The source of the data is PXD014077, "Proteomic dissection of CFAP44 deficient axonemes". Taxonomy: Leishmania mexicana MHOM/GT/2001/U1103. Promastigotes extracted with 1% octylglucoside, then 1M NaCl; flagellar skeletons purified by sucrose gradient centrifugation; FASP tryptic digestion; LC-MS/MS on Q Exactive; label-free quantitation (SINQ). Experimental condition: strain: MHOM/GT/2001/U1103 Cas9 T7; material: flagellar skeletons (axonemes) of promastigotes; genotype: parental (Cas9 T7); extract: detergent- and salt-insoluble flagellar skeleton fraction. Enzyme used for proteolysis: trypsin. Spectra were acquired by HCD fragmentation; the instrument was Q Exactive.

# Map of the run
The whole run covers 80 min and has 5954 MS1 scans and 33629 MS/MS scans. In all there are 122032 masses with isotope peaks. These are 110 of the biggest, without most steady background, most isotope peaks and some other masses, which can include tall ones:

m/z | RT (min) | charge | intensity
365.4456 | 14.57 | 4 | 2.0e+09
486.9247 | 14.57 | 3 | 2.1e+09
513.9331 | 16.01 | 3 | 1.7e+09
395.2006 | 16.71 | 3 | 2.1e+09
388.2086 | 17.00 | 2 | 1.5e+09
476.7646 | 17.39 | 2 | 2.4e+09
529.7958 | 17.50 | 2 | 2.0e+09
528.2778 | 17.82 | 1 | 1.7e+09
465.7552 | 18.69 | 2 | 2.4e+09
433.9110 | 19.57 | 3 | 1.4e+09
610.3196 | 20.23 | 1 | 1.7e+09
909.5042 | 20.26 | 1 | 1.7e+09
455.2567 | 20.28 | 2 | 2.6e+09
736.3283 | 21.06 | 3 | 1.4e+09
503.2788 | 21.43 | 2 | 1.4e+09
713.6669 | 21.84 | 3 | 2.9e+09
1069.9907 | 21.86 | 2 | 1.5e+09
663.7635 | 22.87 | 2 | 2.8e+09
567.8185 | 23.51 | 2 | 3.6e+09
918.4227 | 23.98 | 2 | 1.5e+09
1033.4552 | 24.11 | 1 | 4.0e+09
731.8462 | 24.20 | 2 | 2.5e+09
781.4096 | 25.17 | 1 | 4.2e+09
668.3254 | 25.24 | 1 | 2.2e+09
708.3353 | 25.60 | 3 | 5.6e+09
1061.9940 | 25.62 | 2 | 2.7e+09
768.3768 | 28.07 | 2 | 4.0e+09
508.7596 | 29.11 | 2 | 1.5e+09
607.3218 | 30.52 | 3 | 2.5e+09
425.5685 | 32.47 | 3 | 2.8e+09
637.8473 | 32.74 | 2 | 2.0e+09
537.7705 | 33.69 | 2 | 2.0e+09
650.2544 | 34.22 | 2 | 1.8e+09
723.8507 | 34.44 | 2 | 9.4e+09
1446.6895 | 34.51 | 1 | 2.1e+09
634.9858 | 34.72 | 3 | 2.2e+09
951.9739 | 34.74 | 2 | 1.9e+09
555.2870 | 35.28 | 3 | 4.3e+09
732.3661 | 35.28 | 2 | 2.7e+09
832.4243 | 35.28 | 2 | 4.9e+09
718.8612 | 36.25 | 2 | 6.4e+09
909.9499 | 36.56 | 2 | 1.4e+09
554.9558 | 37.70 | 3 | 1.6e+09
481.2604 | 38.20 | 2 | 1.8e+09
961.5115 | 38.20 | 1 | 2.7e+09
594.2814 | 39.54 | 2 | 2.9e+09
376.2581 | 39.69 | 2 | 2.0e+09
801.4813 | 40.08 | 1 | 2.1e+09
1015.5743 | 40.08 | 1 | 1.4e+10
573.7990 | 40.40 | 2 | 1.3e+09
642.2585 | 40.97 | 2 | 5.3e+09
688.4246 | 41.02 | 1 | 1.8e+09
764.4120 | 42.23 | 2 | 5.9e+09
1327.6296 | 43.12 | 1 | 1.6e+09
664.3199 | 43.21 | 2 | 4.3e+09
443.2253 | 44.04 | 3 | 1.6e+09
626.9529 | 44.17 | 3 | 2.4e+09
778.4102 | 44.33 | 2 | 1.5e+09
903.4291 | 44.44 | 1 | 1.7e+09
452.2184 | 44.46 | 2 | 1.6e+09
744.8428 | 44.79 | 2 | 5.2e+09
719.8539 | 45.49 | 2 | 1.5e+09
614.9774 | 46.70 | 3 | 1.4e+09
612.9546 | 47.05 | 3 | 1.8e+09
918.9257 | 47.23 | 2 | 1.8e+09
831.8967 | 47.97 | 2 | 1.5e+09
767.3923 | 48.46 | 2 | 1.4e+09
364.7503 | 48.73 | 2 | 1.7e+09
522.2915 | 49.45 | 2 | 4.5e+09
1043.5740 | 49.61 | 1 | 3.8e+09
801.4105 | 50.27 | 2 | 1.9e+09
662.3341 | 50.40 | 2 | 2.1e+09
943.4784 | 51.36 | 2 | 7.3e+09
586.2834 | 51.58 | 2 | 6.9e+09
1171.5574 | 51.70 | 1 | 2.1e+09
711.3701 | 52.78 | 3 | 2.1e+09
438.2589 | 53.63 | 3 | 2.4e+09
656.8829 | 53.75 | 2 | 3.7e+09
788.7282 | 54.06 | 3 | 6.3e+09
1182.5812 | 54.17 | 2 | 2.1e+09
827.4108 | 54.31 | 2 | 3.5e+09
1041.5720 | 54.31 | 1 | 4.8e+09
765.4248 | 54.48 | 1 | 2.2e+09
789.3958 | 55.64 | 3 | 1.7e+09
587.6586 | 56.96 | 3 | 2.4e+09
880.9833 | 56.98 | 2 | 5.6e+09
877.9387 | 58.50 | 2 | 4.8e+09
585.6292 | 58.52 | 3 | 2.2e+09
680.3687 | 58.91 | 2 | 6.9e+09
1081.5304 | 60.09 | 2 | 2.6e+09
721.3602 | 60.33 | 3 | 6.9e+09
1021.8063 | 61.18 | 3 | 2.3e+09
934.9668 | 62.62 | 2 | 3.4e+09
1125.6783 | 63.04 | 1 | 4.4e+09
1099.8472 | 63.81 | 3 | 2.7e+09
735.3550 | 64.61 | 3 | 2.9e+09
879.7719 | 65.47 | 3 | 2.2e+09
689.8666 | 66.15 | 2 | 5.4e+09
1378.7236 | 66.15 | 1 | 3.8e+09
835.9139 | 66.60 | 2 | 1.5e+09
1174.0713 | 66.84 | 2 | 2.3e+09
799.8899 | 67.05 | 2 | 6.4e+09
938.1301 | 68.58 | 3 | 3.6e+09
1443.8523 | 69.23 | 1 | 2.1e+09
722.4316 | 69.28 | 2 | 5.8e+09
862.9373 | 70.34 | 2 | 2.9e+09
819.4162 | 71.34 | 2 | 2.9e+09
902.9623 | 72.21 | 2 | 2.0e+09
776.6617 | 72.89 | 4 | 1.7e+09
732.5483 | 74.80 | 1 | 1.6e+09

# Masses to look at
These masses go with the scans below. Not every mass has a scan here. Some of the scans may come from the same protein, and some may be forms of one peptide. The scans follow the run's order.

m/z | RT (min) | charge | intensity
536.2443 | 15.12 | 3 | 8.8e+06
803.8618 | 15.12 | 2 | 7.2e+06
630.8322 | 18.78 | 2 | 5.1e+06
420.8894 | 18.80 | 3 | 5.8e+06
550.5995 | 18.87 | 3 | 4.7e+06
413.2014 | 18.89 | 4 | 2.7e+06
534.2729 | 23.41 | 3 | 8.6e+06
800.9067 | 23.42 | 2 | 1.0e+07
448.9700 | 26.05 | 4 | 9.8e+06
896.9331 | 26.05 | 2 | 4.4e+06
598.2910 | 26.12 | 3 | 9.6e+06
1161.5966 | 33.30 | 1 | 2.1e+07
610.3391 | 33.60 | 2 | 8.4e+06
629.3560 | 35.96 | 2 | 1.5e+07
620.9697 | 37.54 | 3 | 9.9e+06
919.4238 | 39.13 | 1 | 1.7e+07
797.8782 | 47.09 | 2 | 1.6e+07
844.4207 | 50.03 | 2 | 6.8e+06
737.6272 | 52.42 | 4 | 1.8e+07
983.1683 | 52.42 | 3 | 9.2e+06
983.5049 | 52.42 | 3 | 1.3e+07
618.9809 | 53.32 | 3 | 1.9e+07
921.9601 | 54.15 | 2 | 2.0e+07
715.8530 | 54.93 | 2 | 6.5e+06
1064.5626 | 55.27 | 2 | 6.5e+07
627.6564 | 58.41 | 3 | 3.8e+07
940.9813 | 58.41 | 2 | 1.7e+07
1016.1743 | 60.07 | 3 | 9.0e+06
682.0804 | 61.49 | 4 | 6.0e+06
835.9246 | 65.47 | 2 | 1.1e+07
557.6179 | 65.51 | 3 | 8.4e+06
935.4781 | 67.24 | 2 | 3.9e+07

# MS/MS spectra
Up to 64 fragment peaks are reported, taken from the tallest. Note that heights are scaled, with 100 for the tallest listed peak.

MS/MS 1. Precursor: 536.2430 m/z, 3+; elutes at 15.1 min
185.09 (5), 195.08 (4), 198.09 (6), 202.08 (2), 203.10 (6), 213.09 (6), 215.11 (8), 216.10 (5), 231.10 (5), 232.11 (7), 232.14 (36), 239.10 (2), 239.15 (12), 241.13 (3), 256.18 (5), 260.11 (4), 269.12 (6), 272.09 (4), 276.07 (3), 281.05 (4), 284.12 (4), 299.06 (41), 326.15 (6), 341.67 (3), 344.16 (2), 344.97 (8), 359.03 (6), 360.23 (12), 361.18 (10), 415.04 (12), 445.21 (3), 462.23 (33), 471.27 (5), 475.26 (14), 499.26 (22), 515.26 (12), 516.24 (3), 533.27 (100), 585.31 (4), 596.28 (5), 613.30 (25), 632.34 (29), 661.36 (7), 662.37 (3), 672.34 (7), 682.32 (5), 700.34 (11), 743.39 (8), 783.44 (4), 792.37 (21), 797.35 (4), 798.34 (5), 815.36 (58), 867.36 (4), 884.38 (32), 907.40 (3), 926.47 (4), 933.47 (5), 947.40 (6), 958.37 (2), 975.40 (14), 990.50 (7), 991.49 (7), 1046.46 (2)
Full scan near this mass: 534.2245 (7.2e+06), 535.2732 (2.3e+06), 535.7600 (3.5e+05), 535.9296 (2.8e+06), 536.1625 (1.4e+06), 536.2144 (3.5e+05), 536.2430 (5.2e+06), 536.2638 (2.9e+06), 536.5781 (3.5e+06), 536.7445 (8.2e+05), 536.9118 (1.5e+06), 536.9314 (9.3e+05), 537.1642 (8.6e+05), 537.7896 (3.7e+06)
Ions assigned:
y2	232.14
y3	361.18
y4	462.23
y5	533.27
y6	632.34
y7	792.37
b2	256.18
b5	499.26
b6	613.30
b7	700.34
b8	815.36
b9	975.40
y2-NH3	215.11
y3-NH3	344.16
y4-NH3	445.21
y5-H2O	515.26
y5-NH3	516.24
b2-NH3	239.15
b5-H2O^2	241.13
b6-NH3	596.28
b7-H2O	682.32
b7-H2O^2	341.67
b8-H2O	797.35
b8-NH3	798.34
b9-NH3	958.37
a5	471.27
a6	585.31
a7	672.34
a9	947.40
internal NS	202.08
internal TE-CO	203.10
internal TE-H2O	213.09
internal TE	231.10
internal C(+57.02)V-CO	232.11
internal C(+57.02)V	260.11
internal DC(+57.02)	276.07
Ranking:
1. VRGGENSDC(+57.02)VATEGR (90%)
Protein: Mitotubule-associated protein Gb4 (LMXM_26_1950, E9AYH5)

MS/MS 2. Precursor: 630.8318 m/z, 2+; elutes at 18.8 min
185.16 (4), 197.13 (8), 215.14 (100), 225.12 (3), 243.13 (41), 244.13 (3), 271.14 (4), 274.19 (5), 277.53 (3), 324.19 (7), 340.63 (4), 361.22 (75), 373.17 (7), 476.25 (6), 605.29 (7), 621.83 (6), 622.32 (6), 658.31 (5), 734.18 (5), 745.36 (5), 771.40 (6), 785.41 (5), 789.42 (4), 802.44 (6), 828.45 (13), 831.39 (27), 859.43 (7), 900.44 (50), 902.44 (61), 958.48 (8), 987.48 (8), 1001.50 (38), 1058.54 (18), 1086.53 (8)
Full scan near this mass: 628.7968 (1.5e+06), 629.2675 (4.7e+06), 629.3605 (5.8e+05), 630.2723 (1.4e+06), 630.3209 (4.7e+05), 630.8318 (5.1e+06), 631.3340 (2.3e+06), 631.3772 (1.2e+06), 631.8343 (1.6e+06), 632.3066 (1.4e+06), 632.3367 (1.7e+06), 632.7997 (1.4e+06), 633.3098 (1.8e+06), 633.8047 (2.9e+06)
Ions assigned:
y2	274.19
y3	361.22
y4	476.25
y5	605.29
b2	243.13
b7	785.41
b8	900.44
b9	987.48
b10	1086.53
y7-NH3	831.39
y8-NH3	902.44
y9-NH3	1001.50
b2-H2O	225.12
b3-H2O	324.19
a2	215.14
a10	1058.54
parent-H2O^2	621.83
parent-NH3^2	622.32
Ranking:
1. EIVASREDSVR (99%)
Protein: Mitotubule-associated protein Gb4 (LMXM_26_1950, E9AYH5)

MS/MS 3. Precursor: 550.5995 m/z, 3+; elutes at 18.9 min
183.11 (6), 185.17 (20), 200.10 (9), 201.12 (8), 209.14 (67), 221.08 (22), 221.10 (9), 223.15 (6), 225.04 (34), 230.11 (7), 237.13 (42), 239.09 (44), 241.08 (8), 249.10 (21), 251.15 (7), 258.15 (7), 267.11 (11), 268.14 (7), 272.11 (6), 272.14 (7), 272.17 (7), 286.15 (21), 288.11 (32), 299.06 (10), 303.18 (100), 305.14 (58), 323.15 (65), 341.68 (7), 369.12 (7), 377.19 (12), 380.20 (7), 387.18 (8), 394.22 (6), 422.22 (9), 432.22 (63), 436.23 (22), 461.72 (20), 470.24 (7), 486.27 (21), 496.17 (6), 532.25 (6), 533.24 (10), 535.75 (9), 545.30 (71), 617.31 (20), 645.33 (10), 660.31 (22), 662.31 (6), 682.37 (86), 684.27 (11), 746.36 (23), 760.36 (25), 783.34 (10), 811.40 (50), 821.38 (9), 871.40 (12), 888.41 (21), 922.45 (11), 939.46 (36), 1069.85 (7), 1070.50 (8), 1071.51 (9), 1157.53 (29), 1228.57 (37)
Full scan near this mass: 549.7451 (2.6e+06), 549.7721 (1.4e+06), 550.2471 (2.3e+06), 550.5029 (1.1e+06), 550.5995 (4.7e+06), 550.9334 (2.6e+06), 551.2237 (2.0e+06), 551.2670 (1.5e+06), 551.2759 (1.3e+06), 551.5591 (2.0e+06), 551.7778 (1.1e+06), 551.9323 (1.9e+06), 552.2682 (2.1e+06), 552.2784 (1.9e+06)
Ions assigned:
y2	303.18
y3	432.22
y4	545.30
y5	682.37
y5^2	341.68
y6	811.40
y7	939.46
y7^2	470.24
y8	1070.50
y8^2	535.75
y9	1157.53
y10	1228.57
b3	323.15
b4	422.22
y2-NH3	286.15
y7-NH3	922.45
y7-NH3^2	461.72
b3-H2O	305.14
b8-H2O	821.38
a4	394.22
internal HV-CO	209.14
internal HI-CO	223.15
internal HV	237.13
internal EH-H2O	249.10
internal HI	251.15
internal VAS	258.15
internal EH	267.11
internal EHI	380.20
internal QHVA	436.23
y8 iso1	1071.51
Ranking:
1. GQHVASMQEHIEQR (99%)
Protein: Signal recognition particle subunit SRP68 (LMXM_33_2790, E9B570)

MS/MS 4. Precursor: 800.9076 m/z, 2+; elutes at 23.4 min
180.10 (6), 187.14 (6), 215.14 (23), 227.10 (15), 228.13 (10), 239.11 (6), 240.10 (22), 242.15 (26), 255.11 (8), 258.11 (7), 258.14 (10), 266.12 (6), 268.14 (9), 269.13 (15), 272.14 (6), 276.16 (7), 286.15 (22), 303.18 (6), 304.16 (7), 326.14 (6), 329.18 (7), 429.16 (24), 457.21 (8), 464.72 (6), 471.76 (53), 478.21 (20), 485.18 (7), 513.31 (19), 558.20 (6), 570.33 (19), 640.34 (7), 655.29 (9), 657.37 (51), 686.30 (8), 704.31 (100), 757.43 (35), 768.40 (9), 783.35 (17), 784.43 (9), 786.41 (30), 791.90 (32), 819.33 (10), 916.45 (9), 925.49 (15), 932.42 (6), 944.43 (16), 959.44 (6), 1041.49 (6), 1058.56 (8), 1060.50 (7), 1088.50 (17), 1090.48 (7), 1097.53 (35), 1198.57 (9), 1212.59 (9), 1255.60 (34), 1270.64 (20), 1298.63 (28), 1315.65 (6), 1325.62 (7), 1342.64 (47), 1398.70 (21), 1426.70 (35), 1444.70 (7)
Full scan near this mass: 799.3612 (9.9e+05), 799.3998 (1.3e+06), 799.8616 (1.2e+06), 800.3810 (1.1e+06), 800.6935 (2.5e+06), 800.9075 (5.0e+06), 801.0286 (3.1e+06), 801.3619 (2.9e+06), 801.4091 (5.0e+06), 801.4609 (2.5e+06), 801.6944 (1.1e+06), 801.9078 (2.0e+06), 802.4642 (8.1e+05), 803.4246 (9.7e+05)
Ions assigned:
y2	303.18
y4	513.31
y5	570.33
y6	657.37
y7	786.41
y8^2	471.76
b3	242.15
b4	329.18
b10	944.43
b12	1088.50
b14	1298.63
b15	1426.70
y2-NH3	286.15
y6-NH3	640.34
y7-H2O	768.40
y8-NH3	925.49
y10-NH3	1097.53
y11-NH3	1198.57
y12-NH3	1255.60
y13-NH3	1342.64
a10	916.45
a12	1060.50
a14	1270.64
a15	1398.70
parent-H2O^2	791.90
internal LSG	258.14
internal DR	272.14
Ranking:
1. GALSGTGDRESGPLQR (99%)
Protein: Mitotubule-associated protein Gb4 (LMXM_26_1950, E9AYH5)

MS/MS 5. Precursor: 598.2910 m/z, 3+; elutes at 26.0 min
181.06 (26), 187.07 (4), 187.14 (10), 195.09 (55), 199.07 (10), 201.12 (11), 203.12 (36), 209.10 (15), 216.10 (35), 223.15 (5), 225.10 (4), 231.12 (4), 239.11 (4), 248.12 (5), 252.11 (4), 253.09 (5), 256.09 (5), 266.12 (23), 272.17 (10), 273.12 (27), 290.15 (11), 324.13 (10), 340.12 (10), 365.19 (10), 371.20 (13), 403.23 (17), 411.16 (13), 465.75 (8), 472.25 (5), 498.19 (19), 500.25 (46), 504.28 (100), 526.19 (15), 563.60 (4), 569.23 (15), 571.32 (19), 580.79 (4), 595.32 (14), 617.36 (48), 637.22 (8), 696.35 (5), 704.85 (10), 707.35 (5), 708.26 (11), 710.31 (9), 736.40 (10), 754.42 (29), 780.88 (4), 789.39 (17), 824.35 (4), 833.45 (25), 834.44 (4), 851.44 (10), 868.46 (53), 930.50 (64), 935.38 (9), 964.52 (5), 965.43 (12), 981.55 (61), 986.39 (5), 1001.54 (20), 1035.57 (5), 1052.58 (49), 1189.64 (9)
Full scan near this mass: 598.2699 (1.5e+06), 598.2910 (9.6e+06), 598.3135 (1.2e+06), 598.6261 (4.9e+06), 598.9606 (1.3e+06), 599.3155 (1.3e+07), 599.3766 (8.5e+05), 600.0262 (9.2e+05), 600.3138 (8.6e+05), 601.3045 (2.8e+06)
Ions assigned:
y2	290.15
y3	403.23
y4	504.28
y5	617.36
y6	754.42
y7	868.46
y8	981.55
y9	1052.58
y10	1189.64
y10^2	595.32
y12^2	696.35
y14^2	789.39
b2	216.10
b3	273.12
y7-NH3	851.44
y8-NH3	964.52
y9-NH3	1035.57
b2-NH3	199.07
b3-NH3	256.09
internal GE	187.07
internal HA	209.10
internal DH-CO	225.10
internal NH	252.11
internal DH	253.09
internal DHA	324.13
internal SDH	340.12
internal INH	365.19
internal SDHA	411.16
Ranking:
1. SQGESDHAINHITIDR (99%)
Protein: 40S ribosomal protein S21 (LMXM_11_0760, E9ANM1)

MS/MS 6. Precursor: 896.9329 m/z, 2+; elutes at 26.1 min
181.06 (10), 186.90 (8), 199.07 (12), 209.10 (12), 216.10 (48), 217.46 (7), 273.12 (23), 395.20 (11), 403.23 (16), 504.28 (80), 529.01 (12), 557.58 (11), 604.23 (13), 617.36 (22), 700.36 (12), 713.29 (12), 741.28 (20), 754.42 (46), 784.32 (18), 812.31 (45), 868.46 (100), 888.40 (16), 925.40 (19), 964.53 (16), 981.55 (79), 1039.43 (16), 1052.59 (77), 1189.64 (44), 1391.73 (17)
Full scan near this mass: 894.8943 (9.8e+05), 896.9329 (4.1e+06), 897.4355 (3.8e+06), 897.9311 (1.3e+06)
The same neutral mass as scan 5, in a different charge state and at about the same time. Recurring here: that scan's y3, y4, y5, y6, y7, y8, y9 and y10.
Ions assigned:
y3	403.23
y4	504.28
y5	617.36
y6	754.42
y7	868.46
y8	981.55
y9	1052.59
y10	1189.64
b2	216.10
b3	273.12
b7	741.28
b8	812.31
b9	925.40
b10	1039.43
y8-NH3	964.53
b2-NH3	199.07
a7	713.29
a8	784.32
internal HA	209.10
Ranking:
1. SQGESDHAINHITIDR (99%)
Protein: 40S ribosomal protein S21 (LMXM_11_0760, E9ANM1)

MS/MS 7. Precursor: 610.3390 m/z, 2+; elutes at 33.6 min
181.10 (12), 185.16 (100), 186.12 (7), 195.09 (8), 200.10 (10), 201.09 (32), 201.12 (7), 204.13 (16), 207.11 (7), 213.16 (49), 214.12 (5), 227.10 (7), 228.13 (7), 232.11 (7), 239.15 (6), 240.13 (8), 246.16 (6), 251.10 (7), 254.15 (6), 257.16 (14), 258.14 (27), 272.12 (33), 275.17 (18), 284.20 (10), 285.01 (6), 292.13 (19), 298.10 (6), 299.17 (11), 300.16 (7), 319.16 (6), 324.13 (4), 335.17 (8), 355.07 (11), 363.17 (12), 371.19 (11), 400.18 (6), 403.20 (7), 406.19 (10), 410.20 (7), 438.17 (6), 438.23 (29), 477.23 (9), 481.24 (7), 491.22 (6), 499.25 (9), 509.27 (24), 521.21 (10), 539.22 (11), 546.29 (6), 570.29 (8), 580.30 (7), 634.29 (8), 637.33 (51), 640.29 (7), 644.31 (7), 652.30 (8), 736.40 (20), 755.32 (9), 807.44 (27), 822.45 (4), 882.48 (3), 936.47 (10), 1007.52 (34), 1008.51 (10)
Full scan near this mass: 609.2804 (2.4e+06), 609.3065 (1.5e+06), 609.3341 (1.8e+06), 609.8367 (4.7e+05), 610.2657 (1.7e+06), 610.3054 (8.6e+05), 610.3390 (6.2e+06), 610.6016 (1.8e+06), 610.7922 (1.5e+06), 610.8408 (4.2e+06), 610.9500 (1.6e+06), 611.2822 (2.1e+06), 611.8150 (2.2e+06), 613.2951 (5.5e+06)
Ions assigned:
y2	275.17
y3	438.23
y4	509.27
y5	580.30
y6	637.33
y7	736.40
y8	807.44
y9	936.47
y10	1007.52
b2	213.16
b3	284.20
y2-H2O	257.16
y2-NH3	258.14
a2	185.16
internal GAA	200.10
internal AE	201.09
internal AVG	228.13
internal AEA	272.12
internal YQ	292.13
internal AVGA	299.17
internal VAE	300.16
internal AYQ	363.17
internal VAEA	371.19
Ranking:
1. LVAEAVGAAYQK (99%)
Protein: Mitotubule-associated protein Gb4 (LMXM_26_1950, E9AYH5)

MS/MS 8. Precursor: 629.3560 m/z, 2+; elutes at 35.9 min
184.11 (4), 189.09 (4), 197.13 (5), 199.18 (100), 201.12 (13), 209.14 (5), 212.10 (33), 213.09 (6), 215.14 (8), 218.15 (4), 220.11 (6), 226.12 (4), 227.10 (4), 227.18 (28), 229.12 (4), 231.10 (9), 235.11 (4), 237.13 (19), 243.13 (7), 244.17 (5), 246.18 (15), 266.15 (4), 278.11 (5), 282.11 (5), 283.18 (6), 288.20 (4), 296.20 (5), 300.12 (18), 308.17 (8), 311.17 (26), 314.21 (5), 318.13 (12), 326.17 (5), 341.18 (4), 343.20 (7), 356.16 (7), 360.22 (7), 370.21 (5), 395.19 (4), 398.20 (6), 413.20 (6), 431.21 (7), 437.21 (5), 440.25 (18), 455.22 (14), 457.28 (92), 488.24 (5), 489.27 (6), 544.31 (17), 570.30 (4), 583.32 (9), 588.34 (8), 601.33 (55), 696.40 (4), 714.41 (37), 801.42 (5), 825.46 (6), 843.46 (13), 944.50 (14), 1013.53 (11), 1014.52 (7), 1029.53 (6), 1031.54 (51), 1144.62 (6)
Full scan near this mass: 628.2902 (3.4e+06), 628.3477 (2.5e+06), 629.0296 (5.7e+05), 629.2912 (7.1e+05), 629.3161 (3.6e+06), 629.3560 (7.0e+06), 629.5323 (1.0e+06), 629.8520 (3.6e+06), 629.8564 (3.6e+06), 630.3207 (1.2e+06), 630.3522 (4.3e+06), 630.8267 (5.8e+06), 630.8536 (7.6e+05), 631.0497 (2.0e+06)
Ions assigned:
y2	246.18
y3	360.22
y4	457.28
y5	544.31
y6	601.33
y8	843.46
y9	944.50
y10	1031.54
y11	1144.62
b2	227.18
b3	314.21
y3-NH3	343.20
y4-NH3	440.25
y6-H2O	583.32
y10-H2O	1013.53
b3-H2O	296.20
a2	199.18
internal PN-CO	184.11
internal ST	189.09
internal IS	201.12
internal PN	212.10
internal TE-H2O	213.09
internal EI-CO	215.14
internal TE	231.10
internal EI	243.13
internal STE-H2O	300.12
internal PNV	311.17
internal STE	318.13
internal GSPN	356.16
internal SPNV	398.20
internal ISTE	431.21
Ranking:
1. IISTEIGSPNVK (99%)
Protein: Mitotubule-associated protein Gb4 (LMXM_26_1950, E9AYH5)

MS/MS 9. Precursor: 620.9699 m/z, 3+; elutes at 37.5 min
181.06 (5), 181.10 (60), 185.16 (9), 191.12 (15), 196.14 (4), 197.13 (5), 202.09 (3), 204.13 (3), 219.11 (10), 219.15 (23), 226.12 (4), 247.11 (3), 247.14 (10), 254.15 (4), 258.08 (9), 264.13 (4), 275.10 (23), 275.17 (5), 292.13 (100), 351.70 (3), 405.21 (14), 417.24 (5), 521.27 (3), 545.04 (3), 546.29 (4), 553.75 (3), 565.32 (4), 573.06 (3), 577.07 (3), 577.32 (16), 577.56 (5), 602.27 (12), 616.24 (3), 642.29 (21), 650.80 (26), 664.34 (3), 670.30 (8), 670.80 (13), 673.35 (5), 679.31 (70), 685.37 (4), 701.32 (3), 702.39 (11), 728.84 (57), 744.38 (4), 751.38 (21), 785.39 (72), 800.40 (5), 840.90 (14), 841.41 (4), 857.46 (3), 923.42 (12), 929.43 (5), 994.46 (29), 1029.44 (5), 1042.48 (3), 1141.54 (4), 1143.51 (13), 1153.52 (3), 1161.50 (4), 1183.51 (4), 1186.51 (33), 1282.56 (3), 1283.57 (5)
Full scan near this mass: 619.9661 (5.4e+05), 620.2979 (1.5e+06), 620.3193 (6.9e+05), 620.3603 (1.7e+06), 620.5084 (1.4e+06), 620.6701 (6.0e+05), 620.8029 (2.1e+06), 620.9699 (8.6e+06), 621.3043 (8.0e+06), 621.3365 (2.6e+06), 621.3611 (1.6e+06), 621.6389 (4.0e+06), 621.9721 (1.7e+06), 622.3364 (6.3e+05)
Ions assigned:
y3	417.24
y4	546.29
y5	702.39
y5^2	351.70
y8^2	553.75
y9^2	602.27
y10^2	650.80
y11^2	679.31
y12^2	728.84
y13^2	785.39
b2	292.13
b3	405.21
y5-NH3	685.37
y6-NH3	800.40
y7-NH3	929.43
y9-NH3	1186.51
y10-NH3	1283.57
y10-NH3^2	642.29
y11-H2O^2	670.30
y11-NH3^2	670.80
y14-NH3^2	840.90
b2-NH3	275.10
a2	264.13
internal VGP	254.15
Ranking:
1. YQIVGPPC(+57.02)EDREIER (99%)
Protein: Mitotubule-associated protein Gb4 (LMXM_26_1950, E9AYH5)
Probable co-eluting peptide: VFAGDSSAIMSR [z=2] - b2 247.14, y6 664.34, y7 751.38, y9 923.42, y10 994.46

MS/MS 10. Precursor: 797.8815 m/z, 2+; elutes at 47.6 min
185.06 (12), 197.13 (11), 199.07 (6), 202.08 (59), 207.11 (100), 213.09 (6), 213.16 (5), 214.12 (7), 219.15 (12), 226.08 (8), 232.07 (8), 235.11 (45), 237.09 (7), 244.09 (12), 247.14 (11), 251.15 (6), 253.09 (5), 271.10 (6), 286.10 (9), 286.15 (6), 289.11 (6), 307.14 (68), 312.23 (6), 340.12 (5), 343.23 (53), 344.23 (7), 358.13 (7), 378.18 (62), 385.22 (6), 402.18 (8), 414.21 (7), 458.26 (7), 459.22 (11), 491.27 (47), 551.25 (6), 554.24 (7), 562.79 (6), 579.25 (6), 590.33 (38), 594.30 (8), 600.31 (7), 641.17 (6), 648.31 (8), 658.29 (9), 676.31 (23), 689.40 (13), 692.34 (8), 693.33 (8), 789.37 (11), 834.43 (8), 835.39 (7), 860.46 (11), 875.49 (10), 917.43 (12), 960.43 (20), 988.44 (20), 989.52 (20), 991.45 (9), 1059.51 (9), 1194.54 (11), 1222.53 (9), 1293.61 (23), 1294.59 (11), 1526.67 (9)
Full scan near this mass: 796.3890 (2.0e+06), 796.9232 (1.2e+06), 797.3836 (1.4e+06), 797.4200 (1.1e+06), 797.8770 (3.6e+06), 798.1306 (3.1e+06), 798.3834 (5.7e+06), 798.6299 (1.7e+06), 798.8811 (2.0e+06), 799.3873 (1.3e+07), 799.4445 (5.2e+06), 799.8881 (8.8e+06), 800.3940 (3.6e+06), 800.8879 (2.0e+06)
Ions assigned:
y2	307.14
y3	378.18
y4	491.27
y5	590.33
y6	689.40
y7	875.49
b2	202.08
b3	289.11
b2-NH3	185.06
b3-H2O	271.10
b4-H2O	358.13
parent-NH3^2	789.37
internal VVI	312.23
internal WVV	385.22
internal SQW	402.18
internal QWV	414.21
Ranking:
1. SNSSESQWVVIAC(+57.02)K (99%)
Protein: Signal recognition particle subunit SRP68 (LMXM_33_2790, E9B570)

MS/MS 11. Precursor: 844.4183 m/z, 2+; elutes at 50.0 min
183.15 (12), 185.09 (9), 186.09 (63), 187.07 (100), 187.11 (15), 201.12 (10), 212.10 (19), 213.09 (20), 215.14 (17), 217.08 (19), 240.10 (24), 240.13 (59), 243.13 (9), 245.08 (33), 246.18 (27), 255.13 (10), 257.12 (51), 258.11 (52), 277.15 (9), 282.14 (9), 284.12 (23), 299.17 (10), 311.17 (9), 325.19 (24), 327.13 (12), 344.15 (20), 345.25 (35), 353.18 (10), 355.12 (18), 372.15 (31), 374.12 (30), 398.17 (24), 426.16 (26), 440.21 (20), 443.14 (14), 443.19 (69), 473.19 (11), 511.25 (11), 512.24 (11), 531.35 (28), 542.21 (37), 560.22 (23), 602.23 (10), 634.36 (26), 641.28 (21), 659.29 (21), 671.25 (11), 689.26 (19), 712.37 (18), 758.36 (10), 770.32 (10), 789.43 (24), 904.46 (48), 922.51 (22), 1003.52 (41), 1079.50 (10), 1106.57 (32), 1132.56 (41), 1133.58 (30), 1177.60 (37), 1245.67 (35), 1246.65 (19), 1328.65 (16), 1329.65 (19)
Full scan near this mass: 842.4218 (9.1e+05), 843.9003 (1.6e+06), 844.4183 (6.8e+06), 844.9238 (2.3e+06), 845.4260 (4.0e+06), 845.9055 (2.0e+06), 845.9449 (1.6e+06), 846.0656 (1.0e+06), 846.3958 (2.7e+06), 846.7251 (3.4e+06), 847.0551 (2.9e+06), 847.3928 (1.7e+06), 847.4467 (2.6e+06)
Ions assigned:
y2	246.18
y3	345.25
y5	531.35
y7	789.43
y8	904.46
y9	1003.52
y10	1132.56
y11	1245.67
b2	187.07
b3	258.11
b4	372.15
b5	443.19
b3-H2O	240.10
b4-NH3	355.12
b5-NH3	426.16
internal AAN	257.12
internal NAL	299.17
internal DEE	374.12
internal EVDE	473.19
Ranking:
1. DAANALEVDEESVVVK (90%)
Protein: Mitotubule-associated protein Gb4 (LMXM_26_1950, E9AYH5)

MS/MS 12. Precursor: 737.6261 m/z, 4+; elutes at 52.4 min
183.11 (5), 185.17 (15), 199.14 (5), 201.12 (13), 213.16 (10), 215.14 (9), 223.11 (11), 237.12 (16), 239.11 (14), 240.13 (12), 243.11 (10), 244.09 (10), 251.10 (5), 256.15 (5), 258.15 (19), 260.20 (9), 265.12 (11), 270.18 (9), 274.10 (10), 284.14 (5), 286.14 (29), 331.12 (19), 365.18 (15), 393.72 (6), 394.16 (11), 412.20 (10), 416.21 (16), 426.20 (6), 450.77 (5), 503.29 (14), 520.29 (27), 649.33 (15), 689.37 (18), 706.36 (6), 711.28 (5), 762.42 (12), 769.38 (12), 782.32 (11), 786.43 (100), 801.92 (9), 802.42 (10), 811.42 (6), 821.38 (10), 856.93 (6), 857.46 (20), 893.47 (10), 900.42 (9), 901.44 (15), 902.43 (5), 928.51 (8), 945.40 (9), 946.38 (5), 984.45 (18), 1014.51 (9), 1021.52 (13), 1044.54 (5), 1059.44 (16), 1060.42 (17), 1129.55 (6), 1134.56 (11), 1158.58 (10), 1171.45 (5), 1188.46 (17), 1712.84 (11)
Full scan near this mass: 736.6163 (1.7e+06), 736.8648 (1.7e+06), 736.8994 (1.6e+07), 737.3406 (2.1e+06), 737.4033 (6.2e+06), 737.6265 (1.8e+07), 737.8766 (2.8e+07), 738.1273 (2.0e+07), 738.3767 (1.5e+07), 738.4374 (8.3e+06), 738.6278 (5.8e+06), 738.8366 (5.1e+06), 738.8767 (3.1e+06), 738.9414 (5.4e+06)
Ions assigned:
y2	260.20
y5	649.33
y6	762.42
y7	893.47
y8	1021.52
y9	1158.58
y14	1712.84
y14^2	856.93
y21^3	802.42
b3	274.10
b4	331.12
b5-H2O	426.20
Ranking:
1. SADGIVLGANVTHPLTQDHQMIC(+57.02)QTLK (90%)
Protein: Mitotubule-associated protein Gb4 (LMXM_26_1950, E9AYH5)

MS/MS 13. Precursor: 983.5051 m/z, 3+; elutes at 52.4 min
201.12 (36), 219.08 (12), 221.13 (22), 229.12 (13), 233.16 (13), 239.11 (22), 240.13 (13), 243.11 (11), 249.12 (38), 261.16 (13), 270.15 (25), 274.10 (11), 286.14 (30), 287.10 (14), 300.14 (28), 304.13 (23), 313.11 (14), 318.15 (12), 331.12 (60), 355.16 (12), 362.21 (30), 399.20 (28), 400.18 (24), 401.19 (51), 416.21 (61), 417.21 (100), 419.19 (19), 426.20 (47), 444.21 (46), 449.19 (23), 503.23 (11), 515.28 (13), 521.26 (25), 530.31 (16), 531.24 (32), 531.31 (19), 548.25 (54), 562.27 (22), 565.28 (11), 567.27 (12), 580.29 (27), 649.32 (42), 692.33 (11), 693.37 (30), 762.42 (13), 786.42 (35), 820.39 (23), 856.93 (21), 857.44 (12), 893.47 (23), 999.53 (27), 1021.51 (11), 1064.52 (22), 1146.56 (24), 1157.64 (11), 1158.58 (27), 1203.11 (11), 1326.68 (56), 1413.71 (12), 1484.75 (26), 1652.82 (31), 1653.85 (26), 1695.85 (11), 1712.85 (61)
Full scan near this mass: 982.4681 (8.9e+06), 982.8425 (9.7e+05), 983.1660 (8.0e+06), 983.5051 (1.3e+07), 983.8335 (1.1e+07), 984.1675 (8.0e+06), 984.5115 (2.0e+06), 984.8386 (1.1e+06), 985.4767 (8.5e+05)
Ions assigned:
y5	649.32
y6	762.42
y7	893.47
y8	1021.51
y9	1158.58
y14	1712.85
y14^2	856.93
y20^2	1146.56
y21^2	1203.11
b3	274.10
b4	331.12
b5	444.21
y11-H2O^2	692.33
b4-H2O	313.11
b5-H2O	426.20
a5	416.21
internal GAN	243.11
internal DGI	286.14
internal IC(+57.02)QT	503.23
Ranking:
1. SADGIVLGANVTHPLTQDHQMIC(+57.02)QTLK picked at isotope +1 (90%)
Protein: Mitotubule-associated protein Gb4 (LMXM_26_1950, E9AYH5)

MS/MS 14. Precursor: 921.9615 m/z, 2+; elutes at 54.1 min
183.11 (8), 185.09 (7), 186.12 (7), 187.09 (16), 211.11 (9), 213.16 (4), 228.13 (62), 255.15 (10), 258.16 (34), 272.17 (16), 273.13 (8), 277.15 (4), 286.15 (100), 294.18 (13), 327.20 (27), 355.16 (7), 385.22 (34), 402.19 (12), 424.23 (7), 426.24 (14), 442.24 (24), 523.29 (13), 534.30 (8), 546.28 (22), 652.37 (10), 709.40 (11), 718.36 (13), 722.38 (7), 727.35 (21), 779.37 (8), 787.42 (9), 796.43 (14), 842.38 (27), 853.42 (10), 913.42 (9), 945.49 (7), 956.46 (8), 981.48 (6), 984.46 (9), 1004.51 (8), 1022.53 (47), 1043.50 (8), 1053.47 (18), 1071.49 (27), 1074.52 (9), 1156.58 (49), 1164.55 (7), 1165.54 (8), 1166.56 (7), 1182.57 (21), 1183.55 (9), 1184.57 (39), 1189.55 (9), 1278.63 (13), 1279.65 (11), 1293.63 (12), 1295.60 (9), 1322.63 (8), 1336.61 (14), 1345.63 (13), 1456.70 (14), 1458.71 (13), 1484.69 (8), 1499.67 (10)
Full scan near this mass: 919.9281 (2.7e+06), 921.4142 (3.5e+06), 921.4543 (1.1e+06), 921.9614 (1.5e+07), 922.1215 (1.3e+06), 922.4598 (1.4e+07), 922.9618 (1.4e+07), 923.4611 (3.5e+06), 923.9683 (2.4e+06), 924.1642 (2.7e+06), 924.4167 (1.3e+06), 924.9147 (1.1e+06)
Ions assigned:
y4	442.24
y6	652.37
y7	709.40
y8	796.43
y10	1022.53
y11	1182.57
y12	1345.63
y13	1458.71
b2	286.15
b3	385.22
y4-H2O	424.23
y10-H2O	1004.51
y11-H2O	1164.55
y11-NH3	1165.54
a2	258.16
Ranking:
1. VWVLYC(+57.02)PESGPLHGTK (99%)
Protein: Mitotubule-associated protein Gb4 (LMXM_26_1950, E9AYH5)

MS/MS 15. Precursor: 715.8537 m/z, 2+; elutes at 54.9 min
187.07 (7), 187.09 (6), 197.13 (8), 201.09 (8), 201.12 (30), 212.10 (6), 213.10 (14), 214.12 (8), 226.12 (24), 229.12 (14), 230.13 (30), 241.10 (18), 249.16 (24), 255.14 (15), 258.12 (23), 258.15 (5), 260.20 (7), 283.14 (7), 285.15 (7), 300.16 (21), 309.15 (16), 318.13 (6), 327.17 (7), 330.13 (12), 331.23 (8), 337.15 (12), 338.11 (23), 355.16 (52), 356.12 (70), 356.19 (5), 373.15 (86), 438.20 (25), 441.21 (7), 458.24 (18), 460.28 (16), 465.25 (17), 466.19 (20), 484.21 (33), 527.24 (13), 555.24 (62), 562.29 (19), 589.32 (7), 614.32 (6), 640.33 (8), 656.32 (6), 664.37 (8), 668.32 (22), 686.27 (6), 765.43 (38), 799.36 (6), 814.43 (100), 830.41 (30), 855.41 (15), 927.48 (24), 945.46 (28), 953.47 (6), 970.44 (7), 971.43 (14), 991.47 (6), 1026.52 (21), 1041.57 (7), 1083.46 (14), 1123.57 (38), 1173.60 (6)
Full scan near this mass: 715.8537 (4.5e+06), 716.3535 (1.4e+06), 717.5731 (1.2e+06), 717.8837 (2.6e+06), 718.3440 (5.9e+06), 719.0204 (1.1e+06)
Ions assigned:
y2	260.20
y3	331.23
y4	460.28
y5	589.32
y8	814.43
y9	945.46
y11	1173.60
b2	258.12
b3	373.15
b9	971.43
y9-H2O	927.48
a2	230.13
internal PGA	226.12
internal ADI	300.16
internal AEE	330.13
internal PGAE	355.16
internal PGAEE	484.21
internal PGAEEA	555.24
Ranking:
1. WADIMPGAEEAIK (99%)
Protein: Mitotubule-associated protein Gb4 (LMXM_26_1950, E9AYH5)

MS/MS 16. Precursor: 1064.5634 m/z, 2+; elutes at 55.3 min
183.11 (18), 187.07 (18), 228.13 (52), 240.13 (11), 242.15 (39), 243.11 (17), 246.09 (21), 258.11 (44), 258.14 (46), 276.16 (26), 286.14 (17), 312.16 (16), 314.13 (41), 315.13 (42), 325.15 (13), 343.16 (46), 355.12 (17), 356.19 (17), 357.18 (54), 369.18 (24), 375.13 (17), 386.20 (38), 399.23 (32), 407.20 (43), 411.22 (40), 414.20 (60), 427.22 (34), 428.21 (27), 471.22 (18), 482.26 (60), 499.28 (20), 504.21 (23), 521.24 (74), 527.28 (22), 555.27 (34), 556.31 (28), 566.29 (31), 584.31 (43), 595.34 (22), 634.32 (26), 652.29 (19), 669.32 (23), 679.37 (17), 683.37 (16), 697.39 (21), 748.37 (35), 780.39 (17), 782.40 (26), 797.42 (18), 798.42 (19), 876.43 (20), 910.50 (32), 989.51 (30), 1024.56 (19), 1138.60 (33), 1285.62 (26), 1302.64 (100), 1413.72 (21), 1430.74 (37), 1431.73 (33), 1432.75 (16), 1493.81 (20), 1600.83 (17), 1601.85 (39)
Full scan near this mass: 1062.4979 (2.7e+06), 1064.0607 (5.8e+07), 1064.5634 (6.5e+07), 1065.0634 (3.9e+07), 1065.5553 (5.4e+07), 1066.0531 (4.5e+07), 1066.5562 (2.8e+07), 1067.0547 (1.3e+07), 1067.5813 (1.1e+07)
Ions assigned:
y2	276.16
y3	407.20
y4	521.24
y5	634.32
y6	748.37
y7	876.43
y8	989.51
y11	1302.64
y12	1430.74
y14	1600.83
b3	228.13
b4	343.16
b5	414.20
b6	527.28
b7	584.31
b8	697.39
b12	1138.60
b15	1493.81
y2-H2O	258.14
y4-NH3	504.21
y11-NH3	1285.62
y12-NH3	1413.72
b4-H2O	325.15
b7-H2O	566.29
b8-H2O	679.37
a5	386.20
a6	499.28
a7	556.31
internal AD	187.07
internal IQ	242.15
internal QN	243.11
internal NM	246.09
internal ADA	258.11
internal VAD	286.14
internal PTD	314.13
internal IQN	356.19
internal DIQ	357.18
internal NME	375.13
internal PTDI	427.22
internal DIQN	471.22
internal PTDIQ	555.27
internal PTDIQN	669.32
Ranking:
1. GVADALGIKPTDIQNINMEK picked at isotope +1 (99%)
Protein: Mitotubule-associated protein Gb4 (LMXM_26_1950, E9AYH5)

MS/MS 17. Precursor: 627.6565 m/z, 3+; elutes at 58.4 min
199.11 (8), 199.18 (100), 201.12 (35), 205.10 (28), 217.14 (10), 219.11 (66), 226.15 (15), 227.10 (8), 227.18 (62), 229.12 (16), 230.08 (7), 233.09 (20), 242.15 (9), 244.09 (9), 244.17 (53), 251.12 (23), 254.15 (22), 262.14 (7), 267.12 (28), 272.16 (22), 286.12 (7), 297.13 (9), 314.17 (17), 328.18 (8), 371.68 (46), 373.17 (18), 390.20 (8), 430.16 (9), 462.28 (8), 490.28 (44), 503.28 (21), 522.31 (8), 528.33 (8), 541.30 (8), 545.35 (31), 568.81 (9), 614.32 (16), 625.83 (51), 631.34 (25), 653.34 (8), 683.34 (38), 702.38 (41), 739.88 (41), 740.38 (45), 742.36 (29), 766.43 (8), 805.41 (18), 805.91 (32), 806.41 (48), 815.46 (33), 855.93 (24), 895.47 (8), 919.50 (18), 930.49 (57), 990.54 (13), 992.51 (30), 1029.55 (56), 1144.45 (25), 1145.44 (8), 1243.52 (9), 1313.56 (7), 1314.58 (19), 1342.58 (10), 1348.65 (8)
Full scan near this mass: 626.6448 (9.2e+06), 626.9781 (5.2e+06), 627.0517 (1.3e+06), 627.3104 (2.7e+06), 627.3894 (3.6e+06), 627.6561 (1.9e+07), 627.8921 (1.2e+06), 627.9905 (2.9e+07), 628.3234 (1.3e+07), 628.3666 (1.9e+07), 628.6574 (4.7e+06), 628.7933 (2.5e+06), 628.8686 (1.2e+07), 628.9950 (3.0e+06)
Ions assigned:
y4	522.31
y5	653.34
y6	766.43
y7	895.47
y8	992.51
b4	490.28
b5^2	314.17
b6	742.36
b6^2	371.68
a4	462.28
Ranking:
1. RVYAHDFPELMALYR (90%)
Protein: Mitotubule-associated protein Gb4 (LMXM_26_1950, E9AYH5)
Probable co-eluting peptide: LLVDLAQLQDK [z=2] - b2 227.18, y2 262.14, y3 390.20, y4 503.28, y5 631.34, y6 702.38, y7 815.46, y8 930.49, y9 1029.55

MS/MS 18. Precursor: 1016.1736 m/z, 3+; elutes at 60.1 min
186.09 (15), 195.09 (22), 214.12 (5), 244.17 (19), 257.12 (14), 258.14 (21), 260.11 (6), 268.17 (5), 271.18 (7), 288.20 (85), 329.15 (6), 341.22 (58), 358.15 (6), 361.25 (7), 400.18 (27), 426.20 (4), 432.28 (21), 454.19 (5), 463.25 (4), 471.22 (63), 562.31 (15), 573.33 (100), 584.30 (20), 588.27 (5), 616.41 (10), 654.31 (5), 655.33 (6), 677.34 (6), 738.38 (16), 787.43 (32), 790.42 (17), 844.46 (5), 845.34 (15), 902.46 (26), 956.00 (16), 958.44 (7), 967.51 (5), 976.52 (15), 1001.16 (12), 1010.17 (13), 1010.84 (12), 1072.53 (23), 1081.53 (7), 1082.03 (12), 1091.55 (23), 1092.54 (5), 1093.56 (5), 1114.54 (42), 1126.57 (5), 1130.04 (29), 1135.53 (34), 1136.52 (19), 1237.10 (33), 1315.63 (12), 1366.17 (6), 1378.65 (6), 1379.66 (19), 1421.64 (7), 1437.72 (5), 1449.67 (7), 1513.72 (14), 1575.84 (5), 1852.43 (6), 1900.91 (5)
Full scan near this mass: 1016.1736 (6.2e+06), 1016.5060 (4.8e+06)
Ions assigned:
y2	288.20
y5	573.33
y7	787.43
y8	902.46
y10	1114.54
y18^2	956.00
b3	258.14
b6	588.27
b10	1135.53
b12^2	654.31
b13	1378.65
b14	1449.67
b20^2	1072.53
b21^2	1130.04
b23^2	1237.10
b26^2	1379.66
y2-NH3	271.18
parent-NH3^3	1010.17
internal VN	214.12
internal MQ	260.11
Ranking:
1. TGVMQAFREDTAAAVNIRPDDVDVGEIR picked at isotope +1 (90%)
Protein: Mitotubule-associated protein Gb4 (LMXM_26_1950, E9AYH5)

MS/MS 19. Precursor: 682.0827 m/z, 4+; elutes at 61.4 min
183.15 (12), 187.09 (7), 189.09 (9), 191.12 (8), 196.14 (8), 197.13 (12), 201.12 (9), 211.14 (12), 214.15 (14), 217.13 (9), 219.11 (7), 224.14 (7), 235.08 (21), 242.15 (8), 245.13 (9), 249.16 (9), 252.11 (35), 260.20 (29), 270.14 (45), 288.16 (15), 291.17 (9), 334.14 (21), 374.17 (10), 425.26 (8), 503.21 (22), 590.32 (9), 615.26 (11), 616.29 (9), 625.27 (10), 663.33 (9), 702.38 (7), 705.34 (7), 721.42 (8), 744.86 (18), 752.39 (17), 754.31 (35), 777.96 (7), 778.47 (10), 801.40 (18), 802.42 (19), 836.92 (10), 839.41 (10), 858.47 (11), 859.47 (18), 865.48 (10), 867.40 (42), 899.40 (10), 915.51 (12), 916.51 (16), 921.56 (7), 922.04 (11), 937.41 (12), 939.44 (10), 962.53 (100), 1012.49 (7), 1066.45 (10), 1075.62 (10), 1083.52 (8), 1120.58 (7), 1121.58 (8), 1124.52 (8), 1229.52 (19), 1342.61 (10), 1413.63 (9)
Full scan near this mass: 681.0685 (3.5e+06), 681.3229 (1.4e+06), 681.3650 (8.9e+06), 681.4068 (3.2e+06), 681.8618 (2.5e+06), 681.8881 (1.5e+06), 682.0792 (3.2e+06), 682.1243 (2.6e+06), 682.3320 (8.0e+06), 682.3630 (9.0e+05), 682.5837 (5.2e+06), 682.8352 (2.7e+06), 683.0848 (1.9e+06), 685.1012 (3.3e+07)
Ions assigned:
y2	260.20
y5	590.32
y6	705.34
y8	939.44
y11^2	663.33
y12^2	744.86
y13^2	801.40
y14^2	836.92
b2	252.11
b5	625.27
b6	754.31
b7	867.40
b9	1124.52
b2-NH3	235.08
a7	839.41
internal PFE	374.17
internal PFEE	503.21
internal PFEEL	616.29
Ranking:
1. NHPFEELWALYETRPHDQSDLK (99%)
Protein: Mitotubule-associated protein Gb4 (LMXM_26_1950, E9AYH5)

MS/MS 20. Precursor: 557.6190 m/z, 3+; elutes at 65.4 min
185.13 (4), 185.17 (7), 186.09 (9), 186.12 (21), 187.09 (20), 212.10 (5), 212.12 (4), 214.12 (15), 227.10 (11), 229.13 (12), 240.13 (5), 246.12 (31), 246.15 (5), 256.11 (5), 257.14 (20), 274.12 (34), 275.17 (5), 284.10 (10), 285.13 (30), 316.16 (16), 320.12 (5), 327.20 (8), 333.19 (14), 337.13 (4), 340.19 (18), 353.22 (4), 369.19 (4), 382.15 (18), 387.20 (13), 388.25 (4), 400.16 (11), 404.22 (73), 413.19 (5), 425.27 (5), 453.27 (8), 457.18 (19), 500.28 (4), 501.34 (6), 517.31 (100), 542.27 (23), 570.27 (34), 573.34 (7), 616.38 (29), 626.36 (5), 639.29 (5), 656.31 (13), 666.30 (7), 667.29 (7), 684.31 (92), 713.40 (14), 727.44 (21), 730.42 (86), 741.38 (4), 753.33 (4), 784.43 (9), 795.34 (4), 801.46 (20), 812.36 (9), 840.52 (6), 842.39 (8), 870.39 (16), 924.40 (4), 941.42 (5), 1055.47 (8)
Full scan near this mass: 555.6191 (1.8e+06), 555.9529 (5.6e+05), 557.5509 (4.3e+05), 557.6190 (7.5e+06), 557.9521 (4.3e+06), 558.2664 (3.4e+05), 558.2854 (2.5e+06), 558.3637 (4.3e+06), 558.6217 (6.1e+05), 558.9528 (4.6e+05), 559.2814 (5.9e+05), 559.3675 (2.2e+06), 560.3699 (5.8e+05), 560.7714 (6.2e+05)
Ions assigned:
y2	246.15
y3	333.19
y4	404.22
y5	517.31
y6	616.38
y7	730.42
y8	801.46
b2	285.13
b3	400.16
b4	457.18
b5	570.27
b6	684.31
b7	870.39
b8	941.42
b9	1055.47
y2-NH3	229.13
y3-NH3	316.16
y4-NH3	387.20
y5-NH3	500.28
y7-NH3	713.40
y8-NH3	784.43
b3-H2O	382.15
b6-H2O	666.30
b6-NH3	667.29
b8-NH3	924.40
a2	257.14
a5	542.27
a6	656.31
a7	842.39
internal IA	185.13
internal AN	186.09
internal NV-CO	186.12
internal NV	214.12
internal FDG	320.12
internal NVI	327.20
Ranking:
1. HFDGLNWANVIASAR (99%)
Protein: Mitotubule-associated protein Gb4 (LMXM_26_1950, E9AYH5)

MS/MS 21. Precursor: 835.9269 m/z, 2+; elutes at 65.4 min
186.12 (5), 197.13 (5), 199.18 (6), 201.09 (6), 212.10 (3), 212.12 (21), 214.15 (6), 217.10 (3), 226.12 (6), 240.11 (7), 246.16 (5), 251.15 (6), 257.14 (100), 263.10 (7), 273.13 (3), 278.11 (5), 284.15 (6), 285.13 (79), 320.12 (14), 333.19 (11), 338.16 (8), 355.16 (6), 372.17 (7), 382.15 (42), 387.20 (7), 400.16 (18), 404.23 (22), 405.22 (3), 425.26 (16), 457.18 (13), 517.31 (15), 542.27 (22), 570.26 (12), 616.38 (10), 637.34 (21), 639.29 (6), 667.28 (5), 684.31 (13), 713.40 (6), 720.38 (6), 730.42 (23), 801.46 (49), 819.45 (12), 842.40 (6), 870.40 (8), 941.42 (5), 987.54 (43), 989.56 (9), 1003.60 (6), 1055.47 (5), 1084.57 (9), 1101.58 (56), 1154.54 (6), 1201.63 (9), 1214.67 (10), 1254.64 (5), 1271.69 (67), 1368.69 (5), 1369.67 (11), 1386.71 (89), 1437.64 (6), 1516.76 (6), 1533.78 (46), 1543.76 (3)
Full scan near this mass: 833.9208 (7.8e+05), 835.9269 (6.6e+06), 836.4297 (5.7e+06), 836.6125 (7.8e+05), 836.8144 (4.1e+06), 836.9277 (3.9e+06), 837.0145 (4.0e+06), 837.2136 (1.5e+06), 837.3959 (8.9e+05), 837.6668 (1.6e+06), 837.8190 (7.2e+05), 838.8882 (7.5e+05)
Same neutral mass as scan 20, in a different charge state and at about the same time. Shared peaks include scan 20's b9, y2, y3, y4, y5, y6, y7 and y8.
Ions assigned:
y2	246.16
y3	333.19
y4	404.23
y5	517.31
y6	616.38
y7	730.42
y8	801.46
y9	987.54
y10	1101.58
y11	1214.67
y12	1271.69
y13	1386.71
y14	1533.78
b2	285.13
b3	400.16
b4	457.18
b5	570.26
b6	684.31
b7	870.40
b8	941.42
b9	1055.47
b10	1154.54
y4-NH3	387.20
y7-NH3	713.40
y10-NH3	1084.57
y13-H2O	1368.69
y13-NH3	1369.67
y14-NH3	1516.76
b3-H2O	382.15
b6-NH3	667.28
a2	257.14
a3	372.17
a5	542.27
a7	842.40
internal FD	263.10
internal FDG	320.12
Ranking:
1. HFDGLNWANVIASAR (99%)
Protein: Mitotubule-associated protein Gb4 (LMXM_26_1950, E9AYH5)

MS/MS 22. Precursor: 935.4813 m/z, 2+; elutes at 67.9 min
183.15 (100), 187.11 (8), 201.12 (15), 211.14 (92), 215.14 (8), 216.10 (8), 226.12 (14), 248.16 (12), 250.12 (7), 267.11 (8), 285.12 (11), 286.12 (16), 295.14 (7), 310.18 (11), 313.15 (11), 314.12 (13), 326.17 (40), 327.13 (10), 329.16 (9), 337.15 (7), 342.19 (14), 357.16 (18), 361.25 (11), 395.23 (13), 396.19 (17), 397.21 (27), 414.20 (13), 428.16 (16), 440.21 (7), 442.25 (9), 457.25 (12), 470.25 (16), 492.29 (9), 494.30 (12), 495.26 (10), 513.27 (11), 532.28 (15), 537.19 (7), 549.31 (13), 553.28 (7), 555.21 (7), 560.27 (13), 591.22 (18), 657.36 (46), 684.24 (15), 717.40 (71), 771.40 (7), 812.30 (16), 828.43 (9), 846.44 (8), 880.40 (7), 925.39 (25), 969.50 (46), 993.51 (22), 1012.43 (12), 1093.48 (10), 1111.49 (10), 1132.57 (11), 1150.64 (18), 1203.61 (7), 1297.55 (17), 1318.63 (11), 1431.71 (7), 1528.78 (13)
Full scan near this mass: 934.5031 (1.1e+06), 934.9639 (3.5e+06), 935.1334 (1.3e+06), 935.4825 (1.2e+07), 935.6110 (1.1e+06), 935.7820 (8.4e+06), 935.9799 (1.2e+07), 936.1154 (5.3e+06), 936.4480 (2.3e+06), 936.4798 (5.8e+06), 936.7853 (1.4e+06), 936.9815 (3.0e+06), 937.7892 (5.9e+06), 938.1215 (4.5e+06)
Ions assigned: no ion series assigned
Ranking: unidentified

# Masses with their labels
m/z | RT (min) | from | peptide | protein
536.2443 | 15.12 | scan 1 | VRGGENSDC(+57.02)VATEGR | Mitotubule-associated protein Gb4 (E9AYH5)
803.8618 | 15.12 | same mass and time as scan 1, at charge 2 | VRGGENSDC(+57.02)VATEGR | Mitotubule-associated protein Gb4 (E9AYH5)
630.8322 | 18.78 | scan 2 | EIVASREDSVR | Mitotubule-associated protein Gb4 (E9AYH5)
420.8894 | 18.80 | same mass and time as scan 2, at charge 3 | EIVASREDSVR | Mitotubule-associated protein Gb4 (E9AYH5)
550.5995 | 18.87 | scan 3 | GQHVASMQEHIEQR | Signal recognition particle subunit SRP68 (E9B570)
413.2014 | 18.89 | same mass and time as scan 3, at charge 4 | GQHVASMQEHIEQR | Signal recognition particle subunit SRP68 (E9B570)
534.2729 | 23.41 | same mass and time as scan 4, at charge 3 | GALSGTGDRESGPLQR | Mitotubule-associated protein Gb4 (E9AYH5)
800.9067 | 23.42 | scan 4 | GALSGTGDRESGPLQR | Mitotubule-associated protein Gb4 (E9AYH5)
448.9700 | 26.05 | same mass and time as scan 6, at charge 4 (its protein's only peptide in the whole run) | SQGESDHAINHITIDR | 40S ribosomal protein S21 (E9ANM1) (rests on one peptide)
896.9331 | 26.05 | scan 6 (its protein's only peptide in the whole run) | SQGESDHAINHITIDR | 40S ribosomal protein S21 (E9ANM1) (rests on one peptide)
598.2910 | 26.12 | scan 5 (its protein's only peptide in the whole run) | SQGESDHAINHITIDR | 40S ribosomal protein S21 (E9ANM1) (rests on one peptide)
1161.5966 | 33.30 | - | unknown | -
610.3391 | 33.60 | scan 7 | LVAEAVGAAYQK | Mitotubule-associated protein Gb4 (E9AYH5)
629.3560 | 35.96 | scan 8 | IISTEIGSPNVK | Mitotubule-associated protein Gb4 (E9AYH5)
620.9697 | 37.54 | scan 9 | YQIVGPPC(+57.02)EDREIER | Mitotubule-associated protein Gb4 (E9AYH5)
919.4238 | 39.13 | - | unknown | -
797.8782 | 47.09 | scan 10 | SNSSESQWVVIAC(+57.02)K | Signal recognition particle subunit SRP68 (E9B570)
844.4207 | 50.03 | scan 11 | DAANALEVDEESVVVK | Mitotubule-associated protein Gb4 (E9AYH5)
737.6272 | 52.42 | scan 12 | SADGIVLGANVTHPLTQDHQMIC(+57.02)QTLK | Mitotubule-associated protein Gb4 (E9AYH5)
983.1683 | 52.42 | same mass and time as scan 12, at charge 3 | SADGIVLGANVTHPLTQDHQMIC(+57.02)QTLK | Mitotubule-associated protein Gb4 (E9AYH5)
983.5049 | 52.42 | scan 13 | SADGIVLGANVTHPLTQDHQMIC(+57.02)QTLK picked at isotope +1 | Mitotubule-associated protein Gb4 (E9AYH5)
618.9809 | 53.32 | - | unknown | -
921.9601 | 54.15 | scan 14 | VWVLYC(+57.02)PESGPLHGTK | Mitotubule-associated protein Gb4 (E9AYH5)
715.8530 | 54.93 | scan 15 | WADIMPGAEEAIK | Mitotubule-associated protein Gb4 (E9AYH5)
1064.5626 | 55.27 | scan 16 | GVADALGIKPTDIQNINMEK picked at isotope +1 | Mitotubule-associated protein Gb4 (E9AYH5)
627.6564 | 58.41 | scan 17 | RVYAHDFPELMALYR | Mitotubule-associated protein Gb4 (E9AYH5)
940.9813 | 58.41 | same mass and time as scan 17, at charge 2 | RVYAHDFPELMALYR | Mitotubule-associated protein Gb4 (E9AYH5)
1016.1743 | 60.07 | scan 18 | TGVMQAFREDTAAAVNIRPDDVDVGEIR picked at isotope +1 | Mitotubule-associated protein Gb4 (E9AYH5)
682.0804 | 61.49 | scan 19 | NHPFEELWALYETRPHDQSDLK | Mitotubule-associated protein Gb4 (E9AYH5)
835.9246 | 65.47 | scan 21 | HFDGLNWANVIASAR | Mitotubule-associated protein Gb4 (E9AYH5)
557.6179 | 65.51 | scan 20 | HFDGLNWANVIASAR | Mitotubule-associated protein Gb4 (E9AYH5)
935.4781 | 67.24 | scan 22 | unknown | -

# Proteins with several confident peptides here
- Scans 1, 2, 4, 7, 8, 9, 11, 12, 13, 14, 15, 16, 17, 18, 19, 20 and 21: 15 peptides of Mitotubule-associated protein Gb4 (LMXM_26_1950, E9AYH5). These scans cover residues 682-694, 758-769, 1012-1038, 1177-1187, 1193-1208, 1804-1850, 1956-2014, 2419-2456, 2522-2536 and 2539-2553 of its 2834 residues.
- Scans 3 and 10: 2 peptides of Signal recognition particle subunit SRP68 (LMXM_33_2790, E9B570). These scans cover residues 180-193 and 471-484 of its 600 residues.